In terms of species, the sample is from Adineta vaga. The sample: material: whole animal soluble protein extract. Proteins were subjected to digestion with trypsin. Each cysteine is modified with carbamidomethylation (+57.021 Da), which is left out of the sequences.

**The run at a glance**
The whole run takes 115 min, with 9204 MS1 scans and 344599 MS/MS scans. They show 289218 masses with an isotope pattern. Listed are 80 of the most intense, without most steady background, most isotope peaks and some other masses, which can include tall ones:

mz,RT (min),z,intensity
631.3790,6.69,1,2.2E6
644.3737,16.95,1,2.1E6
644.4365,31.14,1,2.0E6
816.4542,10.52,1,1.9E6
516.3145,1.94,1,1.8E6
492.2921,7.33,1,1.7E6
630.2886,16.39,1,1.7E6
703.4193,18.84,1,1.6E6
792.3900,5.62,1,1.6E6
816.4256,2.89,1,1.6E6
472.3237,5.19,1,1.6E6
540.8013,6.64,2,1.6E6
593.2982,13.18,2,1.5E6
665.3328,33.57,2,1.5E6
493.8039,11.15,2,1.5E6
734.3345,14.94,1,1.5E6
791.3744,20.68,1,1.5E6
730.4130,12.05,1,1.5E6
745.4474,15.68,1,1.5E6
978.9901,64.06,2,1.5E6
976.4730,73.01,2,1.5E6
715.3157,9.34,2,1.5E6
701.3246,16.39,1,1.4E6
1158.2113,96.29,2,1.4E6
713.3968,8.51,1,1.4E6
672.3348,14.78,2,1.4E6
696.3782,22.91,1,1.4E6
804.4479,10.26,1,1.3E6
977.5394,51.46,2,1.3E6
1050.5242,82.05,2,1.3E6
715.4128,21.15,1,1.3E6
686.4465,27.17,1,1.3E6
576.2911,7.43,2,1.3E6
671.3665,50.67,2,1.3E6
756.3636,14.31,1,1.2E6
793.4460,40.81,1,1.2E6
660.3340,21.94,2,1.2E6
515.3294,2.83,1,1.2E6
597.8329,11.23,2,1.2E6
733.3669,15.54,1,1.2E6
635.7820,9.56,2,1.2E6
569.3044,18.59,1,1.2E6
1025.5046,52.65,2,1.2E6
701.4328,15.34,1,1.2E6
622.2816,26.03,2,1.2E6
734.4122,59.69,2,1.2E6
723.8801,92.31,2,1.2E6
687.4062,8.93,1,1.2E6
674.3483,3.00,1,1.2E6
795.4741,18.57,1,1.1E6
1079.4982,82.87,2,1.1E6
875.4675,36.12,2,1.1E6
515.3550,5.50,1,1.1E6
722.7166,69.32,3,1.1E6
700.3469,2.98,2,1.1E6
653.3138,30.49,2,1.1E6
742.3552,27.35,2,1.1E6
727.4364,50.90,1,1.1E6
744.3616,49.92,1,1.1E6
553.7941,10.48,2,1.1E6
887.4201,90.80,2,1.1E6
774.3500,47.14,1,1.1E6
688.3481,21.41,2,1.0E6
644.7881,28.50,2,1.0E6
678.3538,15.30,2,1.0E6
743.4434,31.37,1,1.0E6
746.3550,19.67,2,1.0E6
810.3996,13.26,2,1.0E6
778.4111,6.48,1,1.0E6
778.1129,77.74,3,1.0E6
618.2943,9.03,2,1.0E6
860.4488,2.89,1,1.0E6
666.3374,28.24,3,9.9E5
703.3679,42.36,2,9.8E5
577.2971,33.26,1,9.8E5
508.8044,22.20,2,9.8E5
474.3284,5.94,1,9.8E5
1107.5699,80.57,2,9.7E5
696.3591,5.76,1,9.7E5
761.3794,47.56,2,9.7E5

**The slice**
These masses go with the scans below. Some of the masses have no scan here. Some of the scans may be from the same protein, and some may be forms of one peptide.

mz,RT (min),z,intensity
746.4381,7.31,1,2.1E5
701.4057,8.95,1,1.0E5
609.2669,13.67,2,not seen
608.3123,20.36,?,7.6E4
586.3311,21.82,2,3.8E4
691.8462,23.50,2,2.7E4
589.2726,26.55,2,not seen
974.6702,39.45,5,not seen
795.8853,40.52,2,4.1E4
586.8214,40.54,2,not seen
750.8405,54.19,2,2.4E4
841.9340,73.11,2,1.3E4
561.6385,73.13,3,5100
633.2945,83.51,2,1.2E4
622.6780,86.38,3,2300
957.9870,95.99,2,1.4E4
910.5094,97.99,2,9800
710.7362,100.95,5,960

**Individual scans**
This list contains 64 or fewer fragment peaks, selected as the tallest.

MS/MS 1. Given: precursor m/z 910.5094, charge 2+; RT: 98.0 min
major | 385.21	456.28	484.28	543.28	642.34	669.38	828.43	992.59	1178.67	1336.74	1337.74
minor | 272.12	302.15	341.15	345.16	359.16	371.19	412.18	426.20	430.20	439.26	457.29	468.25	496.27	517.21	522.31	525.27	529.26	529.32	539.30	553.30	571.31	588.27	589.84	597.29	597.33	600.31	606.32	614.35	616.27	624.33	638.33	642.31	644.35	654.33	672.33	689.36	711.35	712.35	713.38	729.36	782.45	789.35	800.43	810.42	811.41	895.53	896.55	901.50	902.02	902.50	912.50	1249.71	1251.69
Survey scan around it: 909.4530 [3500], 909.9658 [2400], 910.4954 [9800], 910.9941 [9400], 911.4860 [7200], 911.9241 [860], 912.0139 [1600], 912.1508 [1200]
Annotation: 522.31 y4, 669.38 y5 +F, 782.45 y6 +I, 895.53 y7 +L, 992.59 y8 +P, 1178.67 y9 +W, 589.84 y9 2+, 1249.71 y10 +A, 1336.74 y11 +S, 385.21 b4, 484.28 b5 +V, 571.31 b6 +S, 642.34 b7 +A, 828.43 b8 +W, 553.30 b6-H2O, 624.33 b7-H2O, 810.42 b8-H2O, 456.28 a5, 614.35 a7, 800.43 a8, 901.50 p-H2O 2+, 272.12 int VDG, 345.16 int SAW, 359.16 int DGVS, 371.19 int VDGV, 1337.74 y11 13C
Candidate peptides:
  LVDGVSAWPLIFYALR (prob. 99%)

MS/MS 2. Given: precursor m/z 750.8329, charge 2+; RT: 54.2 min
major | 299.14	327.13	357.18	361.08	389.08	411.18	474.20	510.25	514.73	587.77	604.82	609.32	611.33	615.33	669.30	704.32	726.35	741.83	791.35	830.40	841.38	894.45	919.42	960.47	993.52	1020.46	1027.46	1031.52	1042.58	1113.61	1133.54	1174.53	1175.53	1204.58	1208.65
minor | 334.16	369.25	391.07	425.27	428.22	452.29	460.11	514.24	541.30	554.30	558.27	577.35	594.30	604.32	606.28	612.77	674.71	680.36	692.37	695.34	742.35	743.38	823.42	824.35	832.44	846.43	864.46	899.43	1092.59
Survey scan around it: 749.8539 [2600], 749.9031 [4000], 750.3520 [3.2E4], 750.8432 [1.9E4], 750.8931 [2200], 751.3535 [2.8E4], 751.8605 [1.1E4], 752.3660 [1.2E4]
Annotation: 425.27 y3 +HLR, 554.30 y4 +E, 611.33 y5 +G, 726.35 y6 +D, 841.38 y7 +D, 1027.46 y8 +W, 514.24 y8 2+, 1174.53 y9 +F, 587.77 y9 2+, 669.30 y10 2+ +Y, 327.13 b2 +YY, 474.20 b3 +F, 594.30 y5-NH3, 824.35 y7-NH3, 299.14 a2, 741.83 p-H2O 2+, 334.16 int FW, 1175.53 y9 13C
Candidate peptides:
  YYFWDDGEHLR (prob. 99%)

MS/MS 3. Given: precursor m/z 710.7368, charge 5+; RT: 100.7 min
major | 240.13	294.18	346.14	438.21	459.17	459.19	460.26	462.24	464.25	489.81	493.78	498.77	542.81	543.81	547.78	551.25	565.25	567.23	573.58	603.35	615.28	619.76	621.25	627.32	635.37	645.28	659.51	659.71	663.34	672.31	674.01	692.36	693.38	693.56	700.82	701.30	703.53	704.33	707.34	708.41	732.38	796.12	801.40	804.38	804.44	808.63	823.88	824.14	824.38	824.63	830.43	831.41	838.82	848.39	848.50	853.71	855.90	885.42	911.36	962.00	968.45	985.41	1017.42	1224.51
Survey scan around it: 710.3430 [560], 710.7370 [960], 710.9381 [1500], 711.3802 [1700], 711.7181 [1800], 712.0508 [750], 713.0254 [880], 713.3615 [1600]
Annotation: no assignments
Candidate peptides: not identified

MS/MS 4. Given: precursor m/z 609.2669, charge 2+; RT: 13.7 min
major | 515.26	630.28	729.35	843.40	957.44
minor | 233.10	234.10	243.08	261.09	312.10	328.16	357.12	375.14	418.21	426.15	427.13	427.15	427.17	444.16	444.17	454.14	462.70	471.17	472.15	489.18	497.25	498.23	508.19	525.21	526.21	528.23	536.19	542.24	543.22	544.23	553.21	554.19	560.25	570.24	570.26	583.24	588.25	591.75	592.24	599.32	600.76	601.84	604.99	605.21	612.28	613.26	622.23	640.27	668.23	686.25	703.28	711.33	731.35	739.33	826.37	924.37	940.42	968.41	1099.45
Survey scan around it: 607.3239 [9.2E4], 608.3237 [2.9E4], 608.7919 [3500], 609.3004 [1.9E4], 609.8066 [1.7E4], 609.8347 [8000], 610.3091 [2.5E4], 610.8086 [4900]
Annotation: 418.21 y3 +NER, 515.26 y4 +P, 630.28 y5 +D, 729.35 y6 +V, 843.40 y7 +N, 957.44 y8 +N, 261.09 b2 +EM, 375.14 b3 +N, 489.18 b4 +N, 588.25 b5 +V, 703.28 b6 +D, 497.25 y4-H2O, 498.23 y4-NH3, 612.28 y5-H2O, 613.26 y5-NH3, 826.37 y7-NH3, 940.42 y8-NH3, 243.08 b2-H2O, 357.12 b3-H2O, 471.17 b4-H2O, 472.15 b4-NH3, 570.24 b5-H2O, 686.25 b6-NH3, 233.10 a2, 560.25 a5, 600.76 p-NH3 2+, 328.16 int NNV
Candidate peptides:
  EMNNVDPNER (prob. 99%)

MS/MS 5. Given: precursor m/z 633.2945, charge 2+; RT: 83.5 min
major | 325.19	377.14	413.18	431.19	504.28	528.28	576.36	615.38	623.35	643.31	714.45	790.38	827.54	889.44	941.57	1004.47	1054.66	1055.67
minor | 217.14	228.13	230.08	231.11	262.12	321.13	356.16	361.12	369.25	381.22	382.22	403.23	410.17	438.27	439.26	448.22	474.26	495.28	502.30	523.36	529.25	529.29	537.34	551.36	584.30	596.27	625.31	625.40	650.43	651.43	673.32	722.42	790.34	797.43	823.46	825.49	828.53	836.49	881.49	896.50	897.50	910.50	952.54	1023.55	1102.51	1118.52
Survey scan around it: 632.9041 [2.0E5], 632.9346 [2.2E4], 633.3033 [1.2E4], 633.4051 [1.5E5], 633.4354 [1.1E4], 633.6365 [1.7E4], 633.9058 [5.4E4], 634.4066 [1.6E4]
Annotation: 381.22 y3 +FSK, 528.28 y4 +F, 643.31 y5 +D, 790.38 y6 +F, 889.44 y7 +V, 1004.47 y8 +D, 1118.52 y9 +N, 262.12 b2 +FN, 377.14 b3 +D, 625.31 y5-H2O, 410.17 int FDF
Candidate peptides:
  FNDVFDFFSK (prob. 99%)

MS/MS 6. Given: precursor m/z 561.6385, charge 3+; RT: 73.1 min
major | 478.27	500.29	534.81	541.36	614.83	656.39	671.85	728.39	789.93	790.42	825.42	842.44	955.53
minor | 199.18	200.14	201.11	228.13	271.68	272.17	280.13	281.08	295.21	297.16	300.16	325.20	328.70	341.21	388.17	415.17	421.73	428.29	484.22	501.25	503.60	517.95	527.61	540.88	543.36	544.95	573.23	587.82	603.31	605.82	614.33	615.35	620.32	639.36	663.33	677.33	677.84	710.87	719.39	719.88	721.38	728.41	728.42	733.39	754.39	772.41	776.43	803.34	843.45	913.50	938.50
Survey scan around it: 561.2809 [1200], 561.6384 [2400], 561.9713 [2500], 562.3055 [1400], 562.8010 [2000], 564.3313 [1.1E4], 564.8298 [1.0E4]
Annotation: 272.17 y2 +PR, 541.36 y4 +LR, 656.39 y5 +D, 328.70 y5 2+, 842.44 y7 +AD, 421.73 y7 2+, 955.53 y8 +L, 478.27 y8 2+, 534.81 y9 2+ +L, 614.83 y10 2+ +C, 671.85 y11 2+ +N, 228.13 b2 +NL, 341.21 b3 +I, 728.39 b6 +NCL, 639.36 y5-NH3, 754.39 y6-NH3, 825.42 y7-NH3, 938.50 y8-NH3, 605.82 y10-H2O 2+, 663.33 y11-NH3 2+, 719.39 y12-H2O 2+, 719.88 y12-NH3 2+, 776.43 y13-NH3 2+, 200.14 a2, 300.16 int LAD, 388.17 int INC, 501.25 int LINC
Candidate peptides:
  NLINCLLADDLRPR (prob. 99%)

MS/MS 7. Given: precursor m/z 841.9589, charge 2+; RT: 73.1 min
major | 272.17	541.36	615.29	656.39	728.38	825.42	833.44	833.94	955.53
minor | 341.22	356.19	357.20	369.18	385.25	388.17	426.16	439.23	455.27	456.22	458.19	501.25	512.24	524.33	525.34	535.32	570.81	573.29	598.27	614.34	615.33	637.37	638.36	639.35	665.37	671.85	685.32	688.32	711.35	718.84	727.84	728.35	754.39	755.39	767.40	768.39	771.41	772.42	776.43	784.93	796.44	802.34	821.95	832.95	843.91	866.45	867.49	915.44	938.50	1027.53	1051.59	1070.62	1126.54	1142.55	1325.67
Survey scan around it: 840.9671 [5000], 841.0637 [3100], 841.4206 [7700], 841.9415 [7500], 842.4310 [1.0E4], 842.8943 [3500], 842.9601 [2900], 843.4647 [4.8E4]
The same neutral mass as scan 6, at another charge and at about the same time. Recurring here: that scan's b3, b6, y2, y4, y5, y8 and y11 2+.
Annotation: 272.17 y2 +PR, 541.36 y4 +LR, 656.39 y5 +D, 771.41 y6 +D, 955.53 y8 +LA, 671.85 y11 2+ +NCL, 784.93 y13 2+ +LI, 341.22 b3 +NLI, 455.27 b4 +N, 615.29 b5 +C, 728.38 b6 +L, 1027.53 b9 +LAD, 1142.55 b10 +D, 524.33 y4-NH3, 639.35 y5-NH3, 754.39 y6-NH3, 825.42 y7-NH3, 938.50 y8-NH3, 1051.59 y9-NH3, 1325.67 y11-NH3, 776.43 y13-NH3 2+, 598.27 b5-NH3, 711.35 b6-NH3, 832.95 p-H2O 2+, 833.44 p-NH3 2+, 501.25 int LINC, 833.94 p-NH3 2+ 13C
Candidate peptides:
  NLINCLLADDLRPR (prob. 99%)

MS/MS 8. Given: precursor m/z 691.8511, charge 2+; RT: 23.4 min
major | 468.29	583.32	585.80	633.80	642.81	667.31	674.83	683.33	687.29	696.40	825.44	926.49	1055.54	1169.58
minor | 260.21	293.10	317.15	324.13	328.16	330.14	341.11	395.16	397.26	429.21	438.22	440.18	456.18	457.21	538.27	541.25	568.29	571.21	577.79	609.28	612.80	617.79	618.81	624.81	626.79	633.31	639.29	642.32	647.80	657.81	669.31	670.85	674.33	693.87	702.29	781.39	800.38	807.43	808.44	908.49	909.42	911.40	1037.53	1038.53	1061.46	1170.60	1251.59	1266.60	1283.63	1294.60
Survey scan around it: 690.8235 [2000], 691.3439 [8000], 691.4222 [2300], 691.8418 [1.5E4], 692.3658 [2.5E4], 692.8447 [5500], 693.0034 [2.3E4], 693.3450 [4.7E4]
Annotation: 397.26 y3 +HLK, 468.29 y4 +A, 583.32 y5 +D, 696.40 y6 +L, 825.44 y7 +E, 926.49 y8 +T, 1055.54 y9 +E, 1169.58 y10 +N, 1283.63 y11 +N, 642.32 y11 2+, 328.16 b3 +VNN, 457.21 b4 +E, 687.29 b6 +TE, 800.38 b7 +L, 807.43 y7-H2O, 908.49 y8-H2O, 1037.53 y9-H2O, 1038.53 y9-NH3, 1266.60 y11-NH3, 633.31 y11-H2O 2+, 633.80 y11-NH3 2+, 440.18 b4-NH3, 429.21 a4, 683.33 p-NH3 2+, 324.13 int DAH
Candidate peptides:
  VNNETELDAHLK (prob. 99%)

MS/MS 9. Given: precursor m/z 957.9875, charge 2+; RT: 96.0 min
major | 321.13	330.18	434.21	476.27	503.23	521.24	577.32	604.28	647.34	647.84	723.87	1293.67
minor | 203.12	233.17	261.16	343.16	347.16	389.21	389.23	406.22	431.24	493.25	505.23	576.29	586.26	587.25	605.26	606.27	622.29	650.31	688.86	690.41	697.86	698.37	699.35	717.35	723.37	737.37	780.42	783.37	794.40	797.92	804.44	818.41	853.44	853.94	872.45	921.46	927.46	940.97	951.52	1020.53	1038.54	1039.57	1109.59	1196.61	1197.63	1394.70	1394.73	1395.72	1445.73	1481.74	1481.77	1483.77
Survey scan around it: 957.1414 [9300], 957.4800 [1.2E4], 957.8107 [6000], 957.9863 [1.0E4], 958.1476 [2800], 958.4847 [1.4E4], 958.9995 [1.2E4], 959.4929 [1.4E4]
Annotation: 389.23 y3 +IEK, 476.27 y4 +S, 577.32 y5 +T, 690.41 y6 +L, 804.44 y7 +N, 951.52 y8 +F, 1038.54 y9 +S, 1109.59 y10 +A, 1196.61 y11 +S, 1293.67 y12 +P, 647.34 y12 2+, 1394.70 y13 +T, 697.86 y13 2+, 1481.74 y14 +S, 797.92 y15 2+ +L, 321.13 b2 +[+42.0106]-MF, 434.21 b3 +L, 521.24 b4 +S, 622.29 b5 +T, 1020.53 y9-H2O, 688.86 y13-H2O 2+, 503.23 b4-H2O, 604.28 b5-H2O, 406.22 a3, 493.25 a4, 233.17 int FL-CO, 261.16 int FL, 343.16 int PSAS, 647.84 y12 2+ 13C
Candidate peptides:
  [+42.0106]-MFLSTPSASFNLTSIEK (prob. 99%)

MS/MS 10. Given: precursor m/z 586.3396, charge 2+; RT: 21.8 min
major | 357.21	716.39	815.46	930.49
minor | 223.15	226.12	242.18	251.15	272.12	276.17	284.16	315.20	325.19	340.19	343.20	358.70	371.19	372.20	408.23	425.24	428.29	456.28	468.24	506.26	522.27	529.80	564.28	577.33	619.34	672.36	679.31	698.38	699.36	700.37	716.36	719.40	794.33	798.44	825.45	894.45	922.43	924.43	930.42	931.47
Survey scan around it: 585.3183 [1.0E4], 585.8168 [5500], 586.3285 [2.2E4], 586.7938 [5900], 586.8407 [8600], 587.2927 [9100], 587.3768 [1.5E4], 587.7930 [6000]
Annotation: 276.17 y2 +TR, 506.26 y4 +TE, 619.34 y5 +I, 716.39 y6 +P, 358.70 y6 2+, 815.46 y7 +V, 408.23 y7 2+, 930.49 y8 +D, 529.80 y9 2+ +K, 242.18 b2 +LK, 357.21 b3 +D, 456.28 b4 +V, 698.38 y6-H2O, 798.44 y7-NH3, 340.19 b3-NH3, 428.29 a4, 577.33 p-H2O 2+, 343.20 int KDV, 425.24 int DVPI
Candidate peptides:
  LKDVPITETR (prob. 99%)

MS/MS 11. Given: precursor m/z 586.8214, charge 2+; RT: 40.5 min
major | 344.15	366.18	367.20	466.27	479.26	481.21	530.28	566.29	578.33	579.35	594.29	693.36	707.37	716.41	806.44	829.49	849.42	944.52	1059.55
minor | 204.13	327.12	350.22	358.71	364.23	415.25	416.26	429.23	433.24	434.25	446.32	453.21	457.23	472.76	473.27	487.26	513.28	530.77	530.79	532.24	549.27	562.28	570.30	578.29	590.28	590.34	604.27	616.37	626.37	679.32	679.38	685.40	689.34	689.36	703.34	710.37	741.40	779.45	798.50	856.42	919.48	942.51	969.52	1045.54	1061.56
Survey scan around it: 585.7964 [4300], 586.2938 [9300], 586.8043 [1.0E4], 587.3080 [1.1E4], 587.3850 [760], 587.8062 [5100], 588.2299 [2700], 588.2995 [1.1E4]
Annotation: 204.13 y2 +GK, 367.20 y3 +Y, 466.27 y4 +V, 579.35 y5 +I, 716.41 y6 +H, 358.71 y6 2+, 829.49 y7 +L, 415.25 y7 2+, 944.52 y8 +D, 472.76 y8 2+, 1059.55 y9 +D, 530.28 y9 2+, 344.15 b3 +LDD, 457.23 b4 +L, 594.29 b5 +H, 707.37 b6 +I, 806.44 b7 +V, 969.52 b8 +Y, 689.36 b6-H2O, 429.23 a4, 566.29 a5, 679.38 a6, 350.22 int HIV, 364.23 int LHI, 366.18 int DLH, 479.26 int DLHI, 481.21 int DDLH, 513.28 int HIVY, 473.27 y8 2+ 13C
Candidate peptides:
  LDDLHIVYGK (prob. 99%)

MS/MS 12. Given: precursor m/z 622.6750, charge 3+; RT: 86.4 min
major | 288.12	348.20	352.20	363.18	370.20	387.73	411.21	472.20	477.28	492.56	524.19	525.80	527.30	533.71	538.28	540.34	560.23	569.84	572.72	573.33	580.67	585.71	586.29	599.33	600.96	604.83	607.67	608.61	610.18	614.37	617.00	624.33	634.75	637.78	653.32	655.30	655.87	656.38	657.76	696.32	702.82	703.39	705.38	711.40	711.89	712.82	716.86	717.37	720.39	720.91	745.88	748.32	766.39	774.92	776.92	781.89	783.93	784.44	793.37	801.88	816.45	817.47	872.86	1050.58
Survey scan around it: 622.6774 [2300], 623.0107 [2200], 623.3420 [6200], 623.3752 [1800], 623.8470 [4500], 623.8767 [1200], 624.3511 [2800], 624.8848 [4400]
Annotation: 703.39 y6, 352.20 y6 2+, 477.28 y8 2+ +HL, 1050.58 y9 +P, 525.80 y9 2+, 599.33 y10 2+ +F, 655.87 y11 2+ +L, 783.93 y13 2+ +QQ, 816.45 b6, 711.40 y12-NH3 2+, 411.21 b3-NH3, 538.28 b4-H2O, 745.88 b12-NH3 2+, 617.00 p-NH3 3+, 348.20 int PHL, 784.44 y13 2+ 13C
Candidate peptides:
  WLQQLFPHLCLAALR (prob. 90%)

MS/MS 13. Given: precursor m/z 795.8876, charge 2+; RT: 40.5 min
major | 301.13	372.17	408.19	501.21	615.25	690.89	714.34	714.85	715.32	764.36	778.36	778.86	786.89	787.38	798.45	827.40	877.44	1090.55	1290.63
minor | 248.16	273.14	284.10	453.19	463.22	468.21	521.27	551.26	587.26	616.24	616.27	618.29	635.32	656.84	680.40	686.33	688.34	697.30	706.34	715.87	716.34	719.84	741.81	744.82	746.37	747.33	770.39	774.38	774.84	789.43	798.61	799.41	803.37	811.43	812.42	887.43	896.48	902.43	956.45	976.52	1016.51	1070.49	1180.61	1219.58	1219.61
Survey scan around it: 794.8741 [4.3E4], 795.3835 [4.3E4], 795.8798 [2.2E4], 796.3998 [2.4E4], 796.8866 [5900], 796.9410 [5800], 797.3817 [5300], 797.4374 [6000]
Annotation: no assignments
Candidate peptides: unassigned

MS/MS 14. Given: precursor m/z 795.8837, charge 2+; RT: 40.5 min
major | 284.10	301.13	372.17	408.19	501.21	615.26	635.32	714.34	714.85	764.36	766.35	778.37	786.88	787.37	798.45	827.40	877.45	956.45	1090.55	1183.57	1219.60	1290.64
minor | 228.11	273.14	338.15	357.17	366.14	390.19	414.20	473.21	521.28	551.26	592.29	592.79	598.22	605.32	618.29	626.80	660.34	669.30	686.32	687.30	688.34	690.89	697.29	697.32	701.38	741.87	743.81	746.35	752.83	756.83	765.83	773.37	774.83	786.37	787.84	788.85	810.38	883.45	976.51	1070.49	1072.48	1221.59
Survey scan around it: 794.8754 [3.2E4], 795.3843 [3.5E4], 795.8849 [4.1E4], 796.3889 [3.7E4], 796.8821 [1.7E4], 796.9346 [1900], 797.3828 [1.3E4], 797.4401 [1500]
Annotation: no assignments
Candidate peptides: none found

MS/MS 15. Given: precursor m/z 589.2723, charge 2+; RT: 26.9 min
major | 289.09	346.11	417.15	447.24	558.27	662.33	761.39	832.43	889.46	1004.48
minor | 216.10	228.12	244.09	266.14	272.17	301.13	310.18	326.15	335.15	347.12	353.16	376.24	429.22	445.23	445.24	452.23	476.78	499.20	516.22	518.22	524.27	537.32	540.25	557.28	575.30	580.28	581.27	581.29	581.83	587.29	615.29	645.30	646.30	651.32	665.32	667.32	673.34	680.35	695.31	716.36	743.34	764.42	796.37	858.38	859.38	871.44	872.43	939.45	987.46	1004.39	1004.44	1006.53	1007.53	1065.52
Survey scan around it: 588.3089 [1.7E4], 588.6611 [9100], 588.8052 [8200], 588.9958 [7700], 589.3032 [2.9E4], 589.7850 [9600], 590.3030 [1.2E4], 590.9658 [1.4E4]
Annotation: 310.18 y2 +YK, 447.24 y3 +H, 575.30 y4 +Q, 662.33 y5 +S, 761.39 y6 +V, 832.43 y7 +A, 889.46 y8 +G, 445.23 y8 2+, 1004.48 y9 +D, 289.09 b2 +[+42.0106]-MD, 346.11 b3 +G, 417.15 b4 +A, 558.27 y4-NH3, 645.30 y5-NH3, 871.44 y8-H2O, 872.43 y8-NH3, 987.46 y9-NH3, 301.13 int HY, 335.15 int SQH-H2O, 353.16 int SQH, 452.23 int VSQH, 516.22 int SQHY
Candidate peptides:
  [+42.0106]-MDGAVSQHYK (prob. 99%)

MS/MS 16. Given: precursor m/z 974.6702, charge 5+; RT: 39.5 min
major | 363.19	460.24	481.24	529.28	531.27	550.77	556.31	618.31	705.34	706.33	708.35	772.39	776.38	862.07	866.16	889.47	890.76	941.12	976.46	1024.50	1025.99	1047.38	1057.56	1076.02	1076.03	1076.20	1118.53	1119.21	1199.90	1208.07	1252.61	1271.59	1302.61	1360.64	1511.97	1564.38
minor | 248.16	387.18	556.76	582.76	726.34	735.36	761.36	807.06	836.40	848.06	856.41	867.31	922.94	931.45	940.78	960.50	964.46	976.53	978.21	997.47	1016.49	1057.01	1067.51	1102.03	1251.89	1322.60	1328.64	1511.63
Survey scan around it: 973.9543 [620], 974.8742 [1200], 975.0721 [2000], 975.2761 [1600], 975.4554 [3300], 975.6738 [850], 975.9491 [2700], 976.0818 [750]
Annotation: no assignments
Candidate peptides: no peptide assigned

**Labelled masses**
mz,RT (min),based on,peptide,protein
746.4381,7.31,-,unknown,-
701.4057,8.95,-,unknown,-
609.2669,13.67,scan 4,EMNNVDPNER,BZIP domain-containing protein (A0A815YGH0)
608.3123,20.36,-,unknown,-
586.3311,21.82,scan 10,LKDVPITETR,BZIP domain-containing protein (A0A815YGH0)
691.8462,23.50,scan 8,VNNETELDAHLK,a variant or close relative of Nuclear pore protein (A0A814ILP9)
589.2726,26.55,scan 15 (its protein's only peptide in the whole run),[+42.0106]-MDGAVSQHYK,Uncharacterized protein (A0A814GU30) (rests on one peptide)
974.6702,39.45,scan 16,unknown,-
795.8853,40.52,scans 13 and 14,unknown,-
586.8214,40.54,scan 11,LDDLHIVYGK,Nuclear pore protein (A0A814ILP9)
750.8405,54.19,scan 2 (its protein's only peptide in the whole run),YYFWDDGEHLR,Signal peptidase complex subunit 3 (A0A813PCT8) (rests on one peptide)
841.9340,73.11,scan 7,NLINCLLADDLRPR,Nuclear pore protein (A0A814ILP9)
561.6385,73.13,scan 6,NLINCLLADDLRPR,Nuclear pore protein (A0A814ILP9)
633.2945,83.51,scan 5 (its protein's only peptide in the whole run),FNDVFDFFSK,RING-type domain-containing protein (A0A814TLU0) (rests on one peptide)
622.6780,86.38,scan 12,WLQQLFPHLCLAALR,Nuclear pore protein (A0A814ILP9)
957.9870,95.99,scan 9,[+42.0106]-MFLSTPSASFNLTSIEK,Nuclear pore protein (A0A814ILP9)
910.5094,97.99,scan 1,LVDGVSAWPLIFYALR,Nuclear pore protein (A0A814ILP9)
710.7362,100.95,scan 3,unknown,-

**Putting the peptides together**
- Scans 1, 6, 7, 8, 9, 11 and 12: 6 peptides of Nuclear pore protein (IZO911_LOCUS19005, A0A814ILP9, Adineta steineri) or of its close relatives.
- Scans 4 and 10: 2 peptides of BZIP domain-containing protein (XAT740_LOCUS44435, A0A815YGH0, Adineta ricciae). These scans cover residues 211-220 and 236-245 of its 282 residues.